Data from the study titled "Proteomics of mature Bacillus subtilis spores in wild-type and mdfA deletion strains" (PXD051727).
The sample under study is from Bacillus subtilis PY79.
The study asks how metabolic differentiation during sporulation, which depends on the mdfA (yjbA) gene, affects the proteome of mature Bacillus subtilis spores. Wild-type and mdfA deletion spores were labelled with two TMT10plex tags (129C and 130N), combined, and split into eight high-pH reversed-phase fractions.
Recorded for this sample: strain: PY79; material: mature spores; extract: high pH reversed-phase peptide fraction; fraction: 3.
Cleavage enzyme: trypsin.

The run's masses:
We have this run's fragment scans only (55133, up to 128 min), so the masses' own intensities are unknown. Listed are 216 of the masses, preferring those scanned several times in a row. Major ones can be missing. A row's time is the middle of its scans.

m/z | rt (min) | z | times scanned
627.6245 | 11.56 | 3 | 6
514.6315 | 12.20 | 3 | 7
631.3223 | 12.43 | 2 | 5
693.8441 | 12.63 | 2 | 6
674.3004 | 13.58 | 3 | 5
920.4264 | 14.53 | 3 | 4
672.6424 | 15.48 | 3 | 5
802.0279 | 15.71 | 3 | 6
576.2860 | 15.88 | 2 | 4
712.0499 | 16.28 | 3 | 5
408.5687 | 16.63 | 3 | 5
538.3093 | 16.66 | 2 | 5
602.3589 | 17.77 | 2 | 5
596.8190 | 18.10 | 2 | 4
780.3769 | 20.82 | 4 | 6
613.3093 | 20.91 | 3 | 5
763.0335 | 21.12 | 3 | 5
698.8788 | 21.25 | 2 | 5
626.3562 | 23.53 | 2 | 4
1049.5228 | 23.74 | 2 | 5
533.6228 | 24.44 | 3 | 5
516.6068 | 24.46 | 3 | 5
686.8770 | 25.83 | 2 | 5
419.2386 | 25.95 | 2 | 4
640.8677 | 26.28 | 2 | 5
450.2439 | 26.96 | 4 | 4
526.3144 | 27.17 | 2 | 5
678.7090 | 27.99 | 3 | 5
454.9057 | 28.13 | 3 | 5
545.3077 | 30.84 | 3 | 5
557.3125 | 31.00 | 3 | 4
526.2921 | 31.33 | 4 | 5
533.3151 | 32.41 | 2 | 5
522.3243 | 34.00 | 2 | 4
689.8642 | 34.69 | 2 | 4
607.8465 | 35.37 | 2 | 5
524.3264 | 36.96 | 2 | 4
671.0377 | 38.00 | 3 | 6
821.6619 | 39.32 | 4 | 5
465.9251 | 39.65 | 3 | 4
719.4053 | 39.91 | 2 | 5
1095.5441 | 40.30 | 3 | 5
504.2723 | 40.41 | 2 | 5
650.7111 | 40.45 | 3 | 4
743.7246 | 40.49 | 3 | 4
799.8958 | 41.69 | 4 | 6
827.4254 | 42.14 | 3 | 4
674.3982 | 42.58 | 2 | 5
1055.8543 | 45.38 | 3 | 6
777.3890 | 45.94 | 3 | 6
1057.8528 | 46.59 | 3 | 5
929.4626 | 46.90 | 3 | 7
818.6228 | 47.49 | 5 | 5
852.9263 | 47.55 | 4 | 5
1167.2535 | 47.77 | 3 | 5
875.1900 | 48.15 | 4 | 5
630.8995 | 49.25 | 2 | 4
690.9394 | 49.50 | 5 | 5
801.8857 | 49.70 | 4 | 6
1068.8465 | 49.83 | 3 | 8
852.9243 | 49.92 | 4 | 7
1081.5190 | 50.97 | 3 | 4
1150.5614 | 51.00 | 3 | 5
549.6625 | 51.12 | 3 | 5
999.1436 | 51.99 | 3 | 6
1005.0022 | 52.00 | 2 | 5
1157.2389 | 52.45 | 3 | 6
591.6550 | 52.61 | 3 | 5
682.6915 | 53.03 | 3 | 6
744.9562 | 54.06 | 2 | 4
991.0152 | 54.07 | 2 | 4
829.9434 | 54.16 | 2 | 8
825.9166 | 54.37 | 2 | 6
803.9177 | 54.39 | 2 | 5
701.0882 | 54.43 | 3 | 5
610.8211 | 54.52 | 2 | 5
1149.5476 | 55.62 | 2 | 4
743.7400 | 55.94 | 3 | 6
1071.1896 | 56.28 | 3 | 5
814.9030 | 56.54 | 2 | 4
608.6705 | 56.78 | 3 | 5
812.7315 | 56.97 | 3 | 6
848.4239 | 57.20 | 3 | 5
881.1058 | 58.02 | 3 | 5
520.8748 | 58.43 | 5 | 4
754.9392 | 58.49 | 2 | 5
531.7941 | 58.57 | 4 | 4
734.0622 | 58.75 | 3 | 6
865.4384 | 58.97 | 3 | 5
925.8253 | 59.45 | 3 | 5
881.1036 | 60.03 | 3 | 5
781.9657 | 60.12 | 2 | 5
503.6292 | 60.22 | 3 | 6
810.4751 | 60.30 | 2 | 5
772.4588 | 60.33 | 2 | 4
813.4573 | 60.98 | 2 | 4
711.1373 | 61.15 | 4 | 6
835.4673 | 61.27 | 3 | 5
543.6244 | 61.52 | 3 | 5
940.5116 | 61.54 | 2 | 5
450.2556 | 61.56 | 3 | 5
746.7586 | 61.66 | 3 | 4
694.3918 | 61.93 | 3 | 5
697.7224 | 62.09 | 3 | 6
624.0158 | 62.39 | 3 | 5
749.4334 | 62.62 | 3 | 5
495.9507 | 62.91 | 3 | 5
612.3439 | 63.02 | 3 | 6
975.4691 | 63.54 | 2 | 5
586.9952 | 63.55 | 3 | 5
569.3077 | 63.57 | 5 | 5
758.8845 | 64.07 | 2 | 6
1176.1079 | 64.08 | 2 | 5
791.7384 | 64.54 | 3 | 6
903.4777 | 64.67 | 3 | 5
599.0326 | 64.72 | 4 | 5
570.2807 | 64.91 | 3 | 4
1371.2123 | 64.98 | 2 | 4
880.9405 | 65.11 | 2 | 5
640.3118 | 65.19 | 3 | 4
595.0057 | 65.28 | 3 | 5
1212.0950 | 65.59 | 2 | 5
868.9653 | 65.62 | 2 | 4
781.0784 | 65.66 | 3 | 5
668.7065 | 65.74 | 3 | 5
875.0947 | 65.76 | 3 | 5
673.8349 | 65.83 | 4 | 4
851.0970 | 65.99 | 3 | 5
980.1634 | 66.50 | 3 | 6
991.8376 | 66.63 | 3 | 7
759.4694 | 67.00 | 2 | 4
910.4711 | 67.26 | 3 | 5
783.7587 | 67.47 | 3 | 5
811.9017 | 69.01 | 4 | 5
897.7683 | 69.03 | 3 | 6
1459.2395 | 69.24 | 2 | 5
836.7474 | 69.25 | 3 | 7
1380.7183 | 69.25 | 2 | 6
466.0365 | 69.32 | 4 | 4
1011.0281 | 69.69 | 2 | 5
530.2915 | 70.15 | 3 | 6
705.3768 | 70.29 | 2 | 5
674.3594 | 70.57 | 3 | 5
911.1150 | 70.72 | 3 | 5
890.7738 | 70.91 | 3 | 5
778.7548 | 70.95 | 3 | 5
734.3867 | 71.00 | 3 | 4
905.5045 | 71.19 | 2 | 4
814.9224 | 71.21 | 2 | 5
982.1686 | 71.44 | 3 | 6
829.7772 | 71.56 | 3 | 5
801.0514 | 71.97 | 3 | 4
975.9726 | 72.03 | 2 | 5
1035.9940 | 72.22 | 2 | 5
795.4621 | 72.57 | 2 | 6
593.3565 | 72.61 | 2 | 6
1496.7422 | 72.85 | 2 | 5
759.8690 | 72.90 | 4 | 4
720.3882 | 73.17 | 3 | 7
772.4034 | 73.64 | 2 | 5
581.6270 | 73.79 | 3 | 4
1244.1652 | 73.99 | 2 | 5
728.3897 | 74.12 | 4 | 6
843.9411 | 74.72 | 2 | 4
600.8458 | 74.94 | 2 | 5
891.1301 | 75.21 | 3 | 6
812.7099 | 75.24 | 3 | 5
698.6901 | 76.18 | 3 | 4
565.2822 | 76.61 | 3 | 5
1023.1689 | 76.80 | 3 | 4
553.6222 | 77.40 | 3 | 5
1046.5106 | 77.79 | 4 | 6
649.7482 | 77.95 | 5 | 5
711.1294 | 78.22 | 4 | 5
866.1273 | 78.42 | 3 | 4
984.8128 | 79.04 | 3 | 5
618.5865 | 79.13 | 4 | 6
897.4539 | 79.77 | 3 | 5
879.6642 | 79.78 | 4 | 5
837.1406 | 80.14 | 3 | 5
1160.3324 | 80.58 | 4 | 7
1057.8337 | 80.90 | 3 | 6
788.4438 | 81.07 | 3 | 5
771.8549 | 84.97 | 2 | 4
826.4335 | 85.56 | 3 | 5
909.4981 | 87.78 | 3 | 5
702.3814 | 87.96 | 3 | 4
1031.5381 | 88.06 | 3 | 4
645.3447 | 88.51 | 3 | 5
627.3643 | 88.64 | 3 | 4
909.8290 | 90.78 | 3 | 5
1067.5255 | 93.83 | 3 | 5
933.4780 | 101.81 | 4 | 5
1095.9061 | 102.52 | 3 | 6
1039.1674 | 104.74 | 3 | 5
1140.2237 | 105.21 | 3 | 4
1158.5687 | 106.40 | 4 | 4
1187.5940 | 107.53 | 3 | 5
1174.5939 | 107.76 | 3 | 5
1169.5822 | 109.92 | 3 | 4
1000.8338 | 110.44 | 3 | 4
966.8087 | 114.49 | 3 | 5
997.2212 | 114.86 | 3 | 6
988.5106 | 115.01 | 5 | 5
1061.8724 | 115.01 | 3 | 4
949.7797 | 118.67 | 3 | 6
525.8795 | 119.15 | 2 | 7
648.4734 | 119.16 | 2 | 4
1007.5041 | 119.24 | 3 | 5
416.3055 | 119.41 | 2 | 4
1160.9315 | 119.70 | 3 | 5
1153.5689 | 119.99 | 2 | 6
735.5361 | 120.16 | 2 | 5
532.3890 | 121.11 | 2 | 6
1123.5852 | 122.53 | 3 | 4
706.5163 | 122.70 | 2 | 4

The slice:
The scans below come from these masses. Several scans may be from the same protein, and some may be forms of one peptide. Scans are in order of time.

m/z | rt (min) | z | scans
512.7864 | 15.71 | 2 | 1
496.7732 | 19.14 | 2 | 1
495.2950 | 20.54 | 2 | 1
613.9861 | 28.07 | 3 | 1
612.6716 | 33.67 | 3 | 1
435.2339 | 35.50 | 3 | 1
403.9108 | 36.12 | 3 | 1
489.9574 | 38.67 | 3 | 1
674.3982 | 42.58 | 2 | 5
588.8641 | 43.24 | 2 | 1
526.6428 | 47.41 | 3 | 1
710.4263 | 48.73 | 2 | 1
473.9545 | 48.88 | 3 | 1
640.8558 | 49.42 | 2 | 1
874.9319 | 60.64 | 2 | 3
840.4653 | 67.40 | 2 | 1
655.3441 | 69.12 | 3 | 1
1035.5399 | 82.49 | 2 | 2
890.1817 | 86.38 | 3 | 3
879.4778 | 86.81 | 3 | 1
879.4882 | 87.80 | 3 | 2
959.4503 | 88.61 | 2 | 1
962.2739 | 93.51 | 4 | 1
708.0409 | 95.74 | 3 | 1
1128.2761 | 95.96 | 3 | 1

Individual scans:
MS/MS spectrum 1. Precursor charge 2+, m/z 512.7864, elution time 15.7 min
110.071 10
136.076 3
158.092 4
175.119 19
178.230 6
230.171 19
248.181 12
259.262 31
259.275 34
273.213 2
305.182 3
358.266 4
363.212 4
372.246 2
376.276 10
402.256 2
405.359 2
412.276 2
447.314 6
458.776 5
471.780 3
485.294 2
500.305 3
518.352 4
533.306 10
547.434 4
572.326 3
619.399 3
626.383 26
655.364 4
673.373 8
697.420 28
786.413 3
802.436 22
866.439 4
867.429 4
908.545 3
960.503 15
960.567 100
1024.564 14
ID: (tmt)-ATM(ox)STLR
Certainty: 0.90
Alternative assignments: none close
What each peak is: y1-NH3 (158.09); y1 (175.12); whole tag (230.17); a1 (273.21); b2 (402.26); b3-CH4SO (485.29); b4-CH4SO (572.33); b5-CH4SO (673.37); precursor (1024.56)

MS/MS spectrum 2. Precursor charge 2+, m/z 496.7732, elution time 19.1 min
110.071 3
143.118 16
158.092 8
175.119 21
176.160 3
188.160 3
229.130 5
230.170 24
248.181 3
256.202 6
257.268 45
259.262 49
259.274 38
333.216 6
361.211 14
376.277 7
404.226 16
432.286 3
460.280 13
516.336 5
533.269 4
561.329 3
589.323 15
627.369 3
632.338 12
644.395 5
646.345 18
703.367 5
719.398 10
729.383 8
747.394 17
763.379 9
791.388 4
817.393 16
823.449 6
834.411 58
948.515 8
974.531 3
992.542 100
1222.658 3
ID: (tmt)-MVEGTAR
Certainty: 0.99
Alternative assignments: none close
What each peak is: y1-NH3 (158.09); y1 (175.12); y2-NH3 (229.13); whole tag (230.17); a1 (333.22); b1 (361.21); y4 (404.23); a2 (432.29); b2 (460.28); y5 (533.27); a3 (561.33); b3 (589.32); y6 (632.34); b4 (646.35); a5 (719.40); b5-H2O (729.38); b5 (747.39); precursor (992.54)

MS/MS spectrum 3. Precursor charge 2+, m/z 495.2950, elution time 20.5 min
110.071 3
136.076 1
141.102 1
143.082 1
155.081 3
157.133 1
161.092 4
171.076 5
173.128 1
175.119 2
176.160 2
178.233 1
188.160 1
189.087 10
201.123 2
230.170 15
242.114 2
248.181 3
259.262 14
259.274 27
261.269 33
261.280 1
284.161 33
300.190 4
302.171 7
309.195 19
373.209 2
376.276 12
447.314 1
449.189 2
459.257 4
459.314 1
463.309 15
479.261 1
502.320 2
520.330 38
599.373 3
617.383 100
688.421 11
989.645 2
ID: TSLAPGSK(tmt)
Certainty: 0.99
Alternative assignments: none close
What each peak is: PG internal (155.08); a2 (161.09); b2-H2O (171.08); SL-CO internal (173.13); b2 (189.09); SL internal (201.12); whole tag (230.17); PGS internal (242.11); b3-H2O (284.16); y4-H2O 2+ (300.19); b3 (302.17); y4 2+ (309.20); b4 (373.21); y1 (376.28); y2 (463.31); y3-H2O (502.32); y3 (520.33); y4-H2O (599.37); y4 (617.38); y5 (688.42)

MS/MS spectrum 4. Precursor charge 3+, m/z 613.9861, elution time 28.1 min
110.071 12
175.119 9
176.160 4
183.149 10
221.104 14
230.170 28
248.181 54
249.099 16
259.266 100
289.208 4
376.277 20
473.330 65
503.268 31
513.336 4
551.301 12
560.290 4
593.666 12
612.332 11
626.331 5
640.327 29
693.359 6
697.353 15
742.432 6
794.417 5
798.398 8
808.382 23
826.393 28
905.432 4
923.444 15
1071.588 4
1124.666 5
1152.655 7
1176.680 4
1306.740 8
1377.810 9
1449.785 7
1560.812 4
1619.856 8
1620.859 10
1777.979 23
ID: unidentified

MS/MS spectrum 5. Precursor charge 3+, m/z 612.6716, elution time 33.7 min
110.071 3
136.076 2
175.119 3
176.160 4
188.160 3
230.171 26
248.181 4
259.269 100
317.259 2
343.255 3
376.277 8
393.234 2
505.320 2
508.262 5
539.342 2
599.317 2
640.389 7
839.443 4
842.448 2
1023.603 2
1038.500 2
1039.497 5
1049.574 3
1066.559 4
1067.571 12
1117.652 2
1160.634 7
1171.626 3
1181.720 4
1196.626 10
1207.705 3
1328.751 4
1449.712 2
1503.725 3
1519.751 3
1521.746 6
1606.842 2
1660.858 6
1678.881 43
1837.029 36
ID: (tmt)-YDK(tmt)ESDTYK(tmt)
Certainty: 0.90
Alternative assignments: none close
What each peak is: imm. Y (136.08); whole tag (230.17); y1 (376.28); b1 (393.23); b2 (508.26); y2 (539.34); y3 (640.39); y5 (842.45); b6 (1196.63); y7 (1328.75)

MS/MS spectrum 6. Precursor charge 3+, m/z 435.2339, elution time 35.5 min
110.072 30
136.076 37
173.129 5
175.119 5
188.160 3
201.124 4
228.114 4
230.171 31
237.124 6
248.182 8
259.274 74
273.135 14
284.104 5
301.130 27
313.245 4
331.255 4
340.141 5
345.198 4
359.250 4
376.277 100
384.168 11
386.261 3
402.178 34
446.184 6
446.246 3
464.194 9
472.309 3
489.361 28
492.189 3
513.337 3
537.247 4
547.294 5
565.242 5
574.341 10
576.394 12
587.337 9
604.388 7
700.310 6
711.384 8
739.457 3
ID: TYHYYSLK(tmt)
Certainty: 0.99
Alternative assignments: none close
What each peak is: imm. H (110.07); imm. Y (136.08); SL-CO internal (173.13); SL internal (201.12); whole tag (230.17); a2 (237.12); YH-CO internal (273.14); YH internal (301.13); y1-NH3 (359.25); y1 (376.28); b3-H2O (384.17); b3 (402.18); YHY internal (464.19); y2 (489.36); a4 (537.25); b4 (565.24); y3 (576.39); y4 (739.46)

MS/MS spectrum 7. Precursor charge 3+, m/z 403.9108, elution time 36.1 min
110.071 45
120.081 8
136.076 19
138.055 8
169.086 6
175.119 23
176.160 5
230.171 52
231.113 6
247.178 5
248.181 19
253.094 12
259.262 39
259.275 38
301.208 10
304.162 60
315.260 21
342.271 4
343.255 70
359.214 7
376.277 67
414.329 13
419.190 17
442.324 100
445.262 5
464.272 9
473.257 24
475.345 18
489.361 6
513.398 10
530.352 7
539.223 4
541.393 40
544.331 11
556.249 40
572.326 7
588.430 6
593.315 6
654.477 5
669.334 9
ID: (tmt)-IVVIHDER
Certainty: 0.99
Alternative assignments: none close
What each peak is: imm. H (110.07); y1 (175.12); whole tag (230.17); HD internal (253.09); y2 (304.16); a1 (315.26); b1 (343.26); a2 (414.33); y3 (419.19); b2 (442.32); a3 (513.40); y4-NH3 (539.22); b3 (541.39); y4 (556.25); b4 (654.48); y5 (669.33)

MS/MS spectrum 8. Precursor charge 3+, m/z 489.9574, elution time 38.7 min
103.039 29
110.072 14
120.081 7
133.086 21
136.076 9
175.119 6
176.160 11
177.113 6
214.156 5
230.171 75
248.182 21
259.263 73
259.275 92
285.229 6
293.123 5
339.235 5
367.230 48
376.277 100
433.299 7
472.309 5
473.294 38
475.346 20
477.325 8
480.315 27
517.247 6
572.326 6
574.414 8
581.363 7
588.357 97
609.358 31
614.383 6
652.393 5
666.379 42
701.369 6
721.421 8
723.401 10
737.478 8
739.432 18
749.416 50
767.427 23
ID: (tmt)-HIEGTLPDK(tmt)
Certainty: 0.99
Alternative assignments: none close
What each peak is: imm. H (110.07); whole tag (230.17); a1 (339.24); b1 (367.23); y1 (376.28); y2-H2O (473.29); b2 (480.32); a3 (581.36); y3 (588.36); b3 (609.36); b4 (666.38); a5 (739.43); b5-H2O (749.42); b5 (767.43)

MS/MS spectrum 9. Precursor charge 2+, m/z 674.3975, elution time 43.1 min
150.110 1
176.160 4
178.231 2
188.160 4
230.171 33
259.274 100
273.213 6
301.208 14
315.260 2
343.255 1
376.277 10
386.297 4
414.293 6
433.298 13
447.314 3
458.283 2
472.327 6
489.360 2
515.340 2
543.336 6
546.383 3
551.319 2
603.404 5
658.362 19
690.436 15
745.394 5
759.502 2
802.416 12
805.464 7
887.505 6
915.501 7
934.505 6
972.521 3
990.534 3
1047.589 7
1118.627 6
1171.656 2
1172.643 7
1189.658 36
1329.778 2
ID: (tmt)-ALEDSGIGK(tmt)
Certainty: 0.99
Alternative assignments: none close
What each peak is: whole tag (230.17); a1 (273.21); b1 (301.21); y1 (376.28); a2 (386.30); b2 (414.29); y2 (433.30); a3 (515.34); b3 (543.34); y3 (546.38); y4 (603.40); b4 (658.36); y5 (690.44); b5 (745.39); b6 (802.42); y6 (805.46); a7 (887.51); b7 (915.50); y7 (934.51); b8 (972.52); y8 (1047.59)

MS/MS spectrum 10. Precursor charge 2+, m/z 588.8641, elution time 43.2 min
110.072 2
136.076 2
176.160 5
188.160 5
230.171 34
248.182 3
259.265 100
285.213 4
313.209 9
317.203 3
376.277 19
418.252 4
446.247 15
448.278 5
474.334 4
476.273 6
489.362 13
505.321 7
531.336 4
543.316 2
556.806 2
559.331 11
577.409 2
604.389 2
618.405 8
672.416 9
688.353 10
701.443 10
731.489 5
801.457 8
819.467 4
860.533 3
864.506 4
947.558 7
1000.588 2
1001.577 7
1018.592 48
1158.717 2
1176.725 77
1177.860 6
ID: GIQFLELK(tmt)
Certainty: 0.98
Alternative assignments: none close
What each peak is: whole tag (230.17); y1 (376.28); b4 (446.25); y2 (489.36); b5 (559.33); y3 (618.41); y4 (731.49); b7 (801.46); precursor (1176.73)

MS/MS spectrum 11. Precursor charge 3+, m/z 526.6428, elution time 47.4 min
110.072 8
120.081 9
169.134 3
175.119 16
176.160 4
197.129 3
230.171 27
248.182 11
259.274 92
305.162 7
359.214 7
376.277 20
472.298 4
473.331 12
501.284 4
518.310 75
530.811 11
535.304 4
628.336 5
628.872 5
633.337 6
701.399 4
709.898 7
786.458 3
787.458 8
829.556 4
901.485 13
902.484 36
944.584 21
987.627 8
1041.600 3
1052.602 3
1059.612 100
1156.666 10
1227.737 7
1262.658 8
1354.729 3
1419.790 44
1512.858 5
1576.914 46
ID: (tmt)-EIK(tmt)DDPVFR with an M+1 precursor
Certainty: 0.99
Alternative assignments: none close
What each peak is: imm. F (120.08); y1 (175.12); whole tag (230.17); y2-NH3 (305.16); b1 (359.21); b2 (472.30); y4-NH3 (501.28); y4 (518.31); y5 (633.34); b3 (829.56); b4 (944.58); b5-H2O (1041.60); b5 (1059.61); b6 (1156.67); precursor (1576.91)

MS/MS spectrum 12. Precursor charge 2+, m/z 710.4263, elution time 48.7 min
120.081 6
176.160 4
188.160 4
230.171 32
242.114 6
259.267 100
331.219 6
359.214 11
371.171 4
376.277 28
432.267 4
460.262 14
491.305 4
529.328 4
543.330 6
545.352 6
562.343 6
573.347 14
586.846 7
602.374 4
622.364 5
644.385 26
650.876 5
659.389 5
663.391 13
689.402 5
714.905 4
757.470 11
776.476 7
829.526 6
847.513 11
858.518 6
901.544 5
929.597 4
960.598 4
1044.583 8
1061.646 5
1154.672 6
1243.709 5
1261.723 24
ID: (tmt)-ETIAITADK(tmt)
Certainty: 0.99
Alternative assignments: none close
What each peak is: whole tag (230.17); a1 (331.22); b1 (359.21); y1 (376.28); a2 (432.27); b2 (460.26); y2 (491.31); a3 (545.35); y3 (562.34); b3 (573.35); b4 (644.39); y4 (663.39); b5 (757.47); y5 (776.48); y6 (847.51); b6 (858.52); y7 (960.60); b8 (1044.58); y8 (1061.65)

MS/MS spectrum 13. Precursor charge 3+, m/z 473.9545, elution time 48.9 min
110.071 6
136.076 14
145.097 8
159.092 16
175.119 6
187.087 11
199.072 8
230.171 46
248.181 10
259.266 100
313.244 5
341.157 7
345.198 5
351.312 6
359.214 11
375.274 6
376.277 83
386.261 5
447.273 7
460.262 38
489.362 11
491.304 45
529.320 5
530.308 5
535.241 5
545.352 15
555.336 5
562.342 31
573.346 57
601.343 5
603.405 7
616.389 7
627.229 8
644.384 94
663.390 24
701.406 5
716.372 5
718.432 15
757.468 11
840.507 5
The same neutral mass as scan 12, at another charge and at about the same time. Shared peaks include that scan's b2, b3, b4, b5, y1, y2, y3 and y4.
ID: (tmt)-ETIAITADK(tmt)
Certainty: 0.99
Alternative assignments: none close
What each peak is: whole tag (230.17); b1 (359.21); y1 (376.28); b2 (460.26); y2 (491.30); a3 (545.35); b3-H2O (555.34); y3 (562.34); b3 (573.35); a4 (616.39); b4 (644.38); y4 (663.39); b5 (757.47); b6-H2O (840.51)

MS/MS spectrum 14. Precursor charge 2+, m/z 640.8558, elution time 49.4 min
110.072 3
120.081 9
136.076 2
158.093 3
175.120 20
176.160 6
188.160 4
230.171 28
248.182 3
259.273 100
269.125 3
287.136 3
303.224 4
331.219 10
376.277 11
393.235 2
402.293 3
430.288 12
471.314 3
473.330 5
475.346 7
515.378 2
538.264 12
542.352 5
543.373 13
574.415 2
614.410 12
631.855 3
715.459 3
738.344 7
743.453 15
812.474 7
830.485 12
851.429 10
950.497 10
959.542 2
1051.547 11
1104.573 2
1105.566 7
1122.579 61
ID: (tmt)-TVIAESFER
Certainty: 0.99
Alternative assignments: none close
What each peak is: imm. F (120.08); y1-NH3 (158.09); y1 (175.12); whole tag (230.17); y2-NH3 (287.14); a1 (303.22); b1 (331.22); a2 (402.29); b2 (430.29); a3 (515.38); y4 (538.26); b3 (543.37); b4 (614.41); precursor-H2O 2+ (631.86); a5 (715.46); y6 (738.34); b5 (743.45); b6-H2O (812.47); b6 (830.49); y7 (851.43); y8 (950.50); b7-H2O (959.54)

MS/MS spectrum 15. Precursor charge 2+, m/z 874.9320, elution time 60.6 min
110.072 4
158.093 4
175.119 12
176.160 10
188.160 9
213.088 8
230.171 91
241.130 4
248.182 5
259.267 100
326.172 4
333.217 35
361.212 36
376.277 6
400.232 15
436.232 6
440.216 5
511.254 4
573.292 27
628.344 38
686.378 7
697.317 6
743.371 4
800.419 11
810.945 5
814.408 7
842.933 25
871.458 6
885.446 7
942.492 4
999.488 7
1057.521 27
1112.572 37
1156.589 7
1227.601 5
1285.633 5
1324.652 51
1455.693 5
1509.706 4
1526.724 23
ID: (tmt)-MPDLNAADVEAAM(ox)R
Certainty: 0.99
Alternative assignments: none close
What each peak is: y1-NH3 (158.09); y1 (175.12); whole tag (230.17); PDL internal (326.17); a1 (333.22); b1 (361.21); y4-CH4SO (400.23); PDLN internal (440.22); PDLNA internal (511.25); b3 (573.29); y6-CH4SO (628.34); b4 (686.38); y7-CH4SO (743.37); b5 (800.42); y8-CH4SO (814.41); precursor-CH4SO 2+ (842.93); b6 (871.46); y9-CH4SO (885.45); b7 (942.49); y10-CH4SO (999.49); b8 (1057.52); y11-CH4SO (1112.57); b9 (1156.59); y12-CH4SO (1227.60); b10 (1285.63); y13-CH4SO (1324.65)

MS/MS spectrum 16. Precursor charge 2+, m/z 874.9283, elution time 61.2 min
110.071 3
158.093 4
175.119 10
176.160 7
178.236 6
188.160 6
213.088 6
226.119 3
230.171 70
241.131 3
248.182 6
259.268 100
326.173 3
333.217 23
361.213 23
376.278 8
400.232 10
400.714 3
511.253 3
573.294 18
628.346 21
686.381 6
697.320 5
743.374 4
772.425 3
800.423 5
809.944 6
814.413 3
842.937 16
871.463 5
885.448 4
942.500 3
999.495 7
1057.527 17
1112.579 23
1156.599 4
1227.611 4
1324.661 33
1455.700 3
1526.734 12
Same precursor as scan 15. The peaks in common include that scan's b3, b4, b5, b6, b7, b8, b9 and y1.
ID: (tmt)-MPDLNAADVEAAM(ox)R
Certainty: 0.99
Alternative assignments: none close
What each peak is: y1-NH3 (158.09); y1 (175.12); whole tag (230.17); PDL internal (326.17); a1 (333.22); b1 (361.21); y4-CH4SO (400.23); PDLNA internal (511.25); b3 (573.29); y6-CH4SO (628.35); b4 (686.38); y7-CH4SO (743.37); a5 (772.43); b5 (800.42); y8-CH4SO (814.41); precursor-CH4SO 2+ (842.94); b6 (871.46); y9-CH4SO (885.45); b7 (942.50); y10-CH4SO (999.50); b8 (1057.53); y11-CH4SO (1112.58); b9 (1156.60); y12-CH4SO (1227.61); y13-CH4SO (1324.66)

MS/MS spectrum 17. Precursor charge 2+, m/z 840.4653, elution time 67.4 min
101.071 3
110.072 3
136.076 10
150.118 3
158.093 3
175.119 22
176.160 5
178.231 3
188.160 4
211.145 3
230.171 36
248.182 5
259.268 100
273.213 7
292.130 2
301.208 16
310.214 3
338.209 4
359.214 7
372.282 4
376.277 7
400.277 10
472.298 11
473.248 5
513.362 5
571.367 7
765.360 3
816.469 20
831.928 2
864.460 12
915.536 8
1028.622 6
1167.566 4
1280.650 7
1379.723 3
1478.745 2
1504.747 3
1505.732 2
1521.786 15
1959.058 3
ID: (tmt)-AVLTSDVLYQADR
Certainty: 0.99
Alternative assignments: none close
What each peak is: imm. Q (101.07); imm. Y (136.08); y1-NH3 (158.09); y1 (175.12); whole tag (230.17); a1 (273.21); b1 (301.21); a2 (372.28); b2 (400.28); b3 (513.36); b6 (816.47); y7 (864.46); b7 (915.54); b8 (1028.62); y10 (1167.57); y11 (1280.65); y12 (1379.72)

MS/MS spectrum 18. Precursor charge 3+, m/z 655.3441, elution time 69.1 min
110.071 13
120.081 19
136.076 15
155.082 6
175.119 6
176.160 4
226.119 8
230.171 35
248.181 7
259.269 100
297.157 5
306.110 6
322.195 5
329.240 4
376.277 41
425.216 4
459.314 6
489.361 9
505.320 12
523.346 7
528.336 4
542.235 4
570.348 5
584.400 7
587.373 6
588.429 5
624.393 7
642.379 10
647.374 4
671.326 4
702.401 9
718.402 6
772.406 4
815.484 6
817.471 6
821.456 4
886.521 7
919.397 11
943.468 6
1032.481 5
ID: (tmt)-AINEDGNVTTFEAVVR
Certainty: 0.90
Alternative assignments: none close
What each peak is: imm. F (120.08); y1 (175.12); whole tag (230.17); b3 (528.34); y6-H2O (702.40); b5 (772.41); y7 (821.46); b7 (943.47)

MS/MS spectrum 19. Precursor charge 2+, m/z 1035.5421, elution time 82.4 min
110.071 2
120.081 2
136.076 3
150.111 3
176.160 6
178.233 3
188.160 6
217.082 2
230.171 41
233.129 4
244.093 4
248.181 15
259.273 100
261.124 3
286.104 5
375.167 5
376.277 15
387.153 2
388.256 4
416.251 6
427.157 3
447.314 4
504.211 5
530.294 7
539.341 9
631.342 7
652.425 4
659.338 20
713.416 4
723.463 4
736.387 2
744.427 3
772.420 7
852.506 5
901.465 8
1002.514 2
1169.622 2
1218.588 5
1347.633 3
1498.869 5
ID: (tmt)-WNEIETTDEALYK(tmt)
Certainty: 0.99
Alternative assignments: none close
What each peak is: imm. Y (136.08); whole tag (230.17); y1 (376.28); a1 (388.26); b1 (416.25); b2 (530.29); y2 (539.34); a3 (631.34); y3 (652.43); b3 (659.34); y4 (723.46); a4 (744.43); b4 (772.42); y5 (852.51); b5 (901.47); b6 (1002.51); y8 (1169.62); b8 (1218.59); b9 (1347.63)

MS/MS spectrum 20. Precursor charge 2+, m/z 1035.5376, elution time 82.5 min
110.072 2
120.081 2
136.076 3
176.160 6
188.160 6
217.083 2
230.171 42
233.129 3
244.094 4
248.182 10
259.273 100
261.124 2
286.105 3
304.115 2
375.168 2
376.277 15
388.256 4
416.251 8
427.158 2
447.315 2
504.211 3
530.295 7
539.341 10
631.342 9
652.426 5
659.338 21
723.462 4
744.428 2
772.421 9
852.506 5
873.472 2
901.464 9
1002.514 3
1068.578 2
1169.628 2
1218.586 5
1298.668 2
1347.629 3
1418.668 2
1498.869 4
The same precursor as scan 19 and at about the same time. Recurring here: scan 19's b8, b9, y1, y2, y3, y4, y5 and y8.
ID: (tmt)-WNEIETTDEALYK(tmt)
Certainty: 0.90
Alternative assignments: none close
What each peak is: imm. Y (136.08); whole tag (230.17); y1 (376.28); a1 (388.26); b1 (416.25); b2 (530.30); y2 (539.34); a3 (631.34); y3 (652.43); b3 (659.34); y4 (723.46); a4 (744.43); b4 (772.42); y5 (852.51); a5 (873.47); b5 (901.46); b6 (1002.51); y7 (1068.58); y8 (1169.63); b8 (1218.59); y9 (1298.67); b9 (1347.63); b10 (1418.67)

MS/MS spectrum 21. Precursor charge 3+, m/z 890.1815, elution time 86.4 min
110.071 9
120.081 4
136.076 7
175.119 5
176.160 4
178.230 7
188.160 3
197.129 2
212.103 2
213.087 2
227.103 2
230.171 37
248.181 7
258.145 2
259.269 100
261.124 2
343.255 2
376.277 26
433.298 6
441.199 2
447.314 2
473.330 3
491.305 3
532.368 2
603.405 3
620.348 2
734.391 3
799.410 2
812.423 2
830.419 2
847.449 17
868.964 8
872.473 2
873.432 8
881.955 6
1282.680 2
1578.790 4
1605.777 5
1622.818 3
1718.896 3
ID: no reliable match

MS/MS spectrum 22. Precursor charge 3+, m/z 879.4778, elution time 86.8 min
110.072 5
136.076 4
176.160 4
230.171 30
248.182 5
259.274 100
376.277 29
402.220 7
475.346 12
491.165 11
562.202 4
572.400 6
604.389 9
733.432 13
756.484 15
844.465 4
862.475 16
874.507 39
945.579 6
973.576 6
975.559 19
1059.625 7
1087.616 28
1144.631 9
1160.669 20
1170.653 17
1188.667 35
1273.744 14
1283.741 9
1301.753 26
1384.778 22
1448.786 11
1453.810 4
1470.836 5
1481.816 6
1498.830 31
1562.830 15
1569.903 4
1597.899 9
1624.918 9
ID: (tmt)-GDK(tmt)DVNTLM(ox)NVLEEEVK(tmt)
Certainty: 0.90
Alternative assignments: none close
What each peak is: whole tag (230.17); y1 (376.28); b2 (402.22); y2 (475.35); y3 (604.39); y4 (733.43); y5-H2O (844.47); y5 (862.48); b4 (874.51); a5 (945.58); b5 (973.58); y6 (975.56); a6 (1059.63); b6 (1087.62); a7 (1160.67); b7-H2O (1170.65); b7 (1188.67); b8-H2O (1283.74); b8 (1301.75); b9 (1448.79); b10-CH4SO (1498.83); b10 (1562.83); b11-CH4SO (1597.90)

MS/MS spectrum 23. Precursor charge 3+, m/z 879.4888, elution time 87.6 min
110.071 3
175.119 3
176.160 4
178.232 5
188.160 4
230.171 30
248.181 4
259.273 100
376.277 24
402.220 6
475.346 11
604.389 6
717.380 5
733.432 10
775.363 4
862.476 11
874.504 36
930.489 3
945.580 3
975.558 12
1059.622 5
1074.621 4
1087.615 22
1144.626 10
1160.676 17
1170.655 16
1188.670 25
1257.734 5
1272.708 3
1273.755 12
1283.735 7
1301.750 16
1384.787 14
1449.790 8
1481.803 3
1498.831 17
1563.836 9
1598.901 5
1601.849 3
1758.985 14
The same precursor as scan 22. The peaks in common include that scan's b7, b8, y1, y2, y3, y4, y5 and y6.
ID: (tmt)-GDK(tmt)DVNTLM(ox)NVLEEEVK(tmt)
Certainty: 0.99
Alternative assignments: none close
What each peak is: whole tag (230.17); y1 (376.28); b2 (402.22); y2 (475.35); y3 (604.39); y4 (733.43); y5 (862.48); b4 (874.50); y14-H2O 2+ (930.49); y6 (975.56); a6 (1059.62); y7 (1074.62); b6 (1087.62); a7 (1160.68); b7-H2O (1170.66); b7 (1188.67); a8 (1273.76); b8-H2O (1283.74); b8 (1301.75); y10-CH4SO (1384.79); b10-CH4SO (1498.83)

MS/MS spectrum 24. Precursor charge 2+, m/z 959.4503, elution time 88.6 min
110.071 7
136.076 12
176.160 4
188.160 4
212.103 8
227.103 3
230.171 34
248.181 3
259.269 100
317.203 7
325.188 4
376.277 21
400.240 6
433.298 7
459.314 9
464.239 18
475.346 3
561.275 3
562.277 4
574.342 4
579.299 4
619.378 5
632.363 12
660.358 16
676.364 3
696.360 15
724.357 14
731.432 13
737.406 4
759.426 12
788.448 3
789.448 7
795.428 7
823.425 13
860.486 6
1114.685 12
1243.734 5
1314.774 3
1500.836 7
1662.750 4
ID: not identified

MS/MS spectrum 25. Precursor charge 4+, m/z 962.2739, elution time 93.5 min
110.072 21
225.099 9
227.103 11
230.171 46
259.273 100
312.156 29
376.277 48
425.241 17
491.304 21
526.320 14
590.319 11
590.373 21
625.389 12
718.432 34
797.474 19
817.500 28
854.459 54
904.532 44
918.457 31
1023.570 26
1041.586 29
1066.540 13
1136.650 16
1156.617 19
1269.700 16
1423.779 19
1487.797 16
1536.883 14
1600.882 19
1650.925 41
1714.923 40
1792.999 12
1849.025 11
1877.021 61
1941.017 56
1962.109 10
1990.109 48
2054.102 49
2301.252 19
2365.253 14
ID: (tmt)-AM(ox)AAVGGDPDK(tmt)INPEIPVDLVIDHSVQVDK(tmt)
Certainty: 0.90
Alternative assignments: none close
What each peak is: imm. H (110.07); HS internal (225.10); PE internal (227.10); whole tag (230.17); PVD internal (312.16); y1 (376.28); IPVD internal (425.24); y2 (491.30); b4-CH4SO (526.32); b4 (590.32); y3 (590.37); b5-CH4SO (625.39); y4 (718.43); PDK(tmt)IN internal (797.47); y5 (817.50); b8-CH4SO (854.46); y6 (904.53); b8 (918.46); y7 (1041.59); b10-CH4SO (1066.54); y8 (1156.62); y9 (1269.70); b11 (1487.80); b12-CH4SO (1536.88); b12 (1600.88); b13-CH4SO (1650.93); b13 (1714.92); y14 (1793.00); b15-CH4SO (1877.02); b15 (1941.02); b16-CH4SO (1990.11); b16 (2054.10); b19-CH4SO (2301.25); b19 (2365.25)

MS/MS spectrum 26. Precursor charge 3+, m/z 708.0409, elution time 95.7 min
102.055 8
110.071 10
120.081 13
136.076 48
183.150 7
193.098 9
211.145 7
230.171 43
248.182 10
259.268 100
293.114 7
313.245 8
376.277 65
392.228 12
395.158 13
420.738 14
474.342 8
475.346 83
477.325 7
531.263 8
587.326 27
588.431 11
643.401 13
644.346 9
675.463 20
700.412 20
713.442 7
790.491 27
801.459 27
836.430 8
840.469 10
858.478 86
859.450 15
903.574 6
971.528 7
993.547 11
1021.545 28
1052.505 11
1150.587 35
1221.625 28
ID: (tmt)-EGDLVDIVSESGGEFLAR
Certainty: 0.90
Alternative assignments: none close
What each peak is: imm. E (102.06); imm. F (120.08); whole tag (230.17); b3 (531.26); b4 (644.35); y8 (836.43); b7 (971.53); y10 (1052.51)

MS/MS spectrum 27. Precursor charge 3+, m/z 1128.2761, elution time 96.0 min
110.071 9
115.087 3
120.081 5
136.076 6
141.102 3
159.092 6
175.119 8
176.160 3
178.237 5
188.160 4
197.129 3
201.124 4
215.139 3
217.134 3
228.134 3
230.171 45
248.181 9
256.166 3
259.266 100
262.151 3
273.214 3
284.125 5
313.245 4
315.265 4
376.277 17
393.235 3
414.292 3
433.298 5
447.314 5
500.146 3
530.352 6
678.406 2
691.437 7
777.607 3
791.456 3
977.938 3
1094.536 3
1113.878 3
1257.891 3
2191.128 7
ID: no confident match

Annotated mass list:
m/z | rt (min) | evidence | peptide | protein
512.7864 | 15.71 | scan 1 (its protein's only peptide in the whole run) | (tmt)-ATM(ox)STLR | cydC (rests on one peptide)
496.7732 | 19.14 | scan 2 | (tmt)-MVEGTAR | rplK
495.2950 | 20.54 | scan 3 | TSLAPGSK(tmt) | citB
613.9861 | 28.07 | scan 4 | unassigned | -
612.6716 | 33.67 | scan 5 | (tmt)-YDK(tmt)ESDTYK(tmt) | hisF
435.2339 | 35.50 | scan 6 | TYHYYSLK(tmt) | citB
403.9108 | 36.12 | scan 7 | (tmt)-IVVIHDER | Glycerophosphoryl diester phosphodiesterase (A0AAP1E226)
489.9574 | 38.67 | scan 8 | (tmt)-HIEGTLPDK(tmt) | trpB
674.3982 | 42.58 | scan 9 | (tmt)-ALEDSGIGK(tmt) | citB
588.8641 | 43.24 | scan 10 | GIQFLELK(tmt) | hisF
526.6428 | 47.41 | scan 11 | (tmt)-EIK(tmt)DDPVFR with an M+1 precursor | trpB
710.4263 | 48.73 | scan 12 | (tmt)-ETIAITADK(tmt) | ywbD
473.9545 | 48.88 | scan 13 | (tmt)-ETIAITADK(tmt) | ywbD
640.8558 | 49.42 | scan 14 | (tmt)-TVIAESFER | citB
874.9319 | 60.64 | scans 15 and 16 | (tmt)-MPDLNAADVEAAM(ox)R | rplK
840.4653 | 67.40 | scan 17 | (tmt)-AVLTSDVLYQADR | Glycerophosphoryl diester phosphodiesterase (A0AAP1E226)
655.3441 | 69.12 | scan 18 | (tmt)-AINEDGNVTTFEAVVR | citB
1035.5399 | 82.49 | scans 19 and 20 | (tmt)-WNEIETTDEALYK(tmt) | citB
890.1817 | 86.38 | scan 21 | unassigned | -
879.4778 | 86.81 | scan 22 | (tmt)-GDK(tmt)DVNTLM(ox)NVLEEEVK(tmt) | trpB
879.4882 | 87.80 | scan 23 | (tmt)-GDK(tmt)DVNTLM(ox)NVLEEEVK(tmt) | trpB
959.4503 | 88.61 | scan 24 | unassigned | -
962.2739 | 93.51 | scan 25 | (tmt)-AM(ox)AAVGGDPDK(tmt)INPEIPVDLVIDHSVQVDK(tmt) | citB
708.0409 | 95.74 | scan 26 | (tmt)-EGDLVDIVSESGGEFLAR | ywbD
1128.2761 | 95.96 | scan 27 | unassigned | -

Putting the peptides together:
- Scans 2, 15 and 16: 2 peptides of Large ribosomal subunit protein uL11 (rplK, Q06796). These scans cover residues 113-133 of its 141 residues.
- Scans 3, 6, 9, 14, 18, 19, 20 and 25: 7 peptides of Aconitate hydratase A (citB, P09339). These scans cover residues 25-41, 113-142, 482-489, 636-648, 808-816 and 867-882 of its 909 residues.
- Scans 5 and 10: 2 peptides of Imidazole glycerol phosphate synthase subunit HisF (hisF, O34727). These scans cover residues 20-27 and 133-141 of its 252 residues.
- Scans 7 and 17: 2 peptides of Glycerophosphoryl diester phosphodiesterase (B4122_2308, A0AAP1E226). These scans cover residues 45-52 and 160-172 of its 243 residues.
- Scans 8, 11, 22 and 23: 3 peptides of Tryptophan synthase beta chain (trpB, A3F3G5). These scans cover residues 36-44, 221-229 and 381-397 of its 400 residues.
- Scans 12, 13 and 26: 2 peptides of Putative ribosomal RNA large subunit methyltransferase YwbD (ywbD, P39587). These scans cover residues 35-52 and 324-332 of its 396 residues.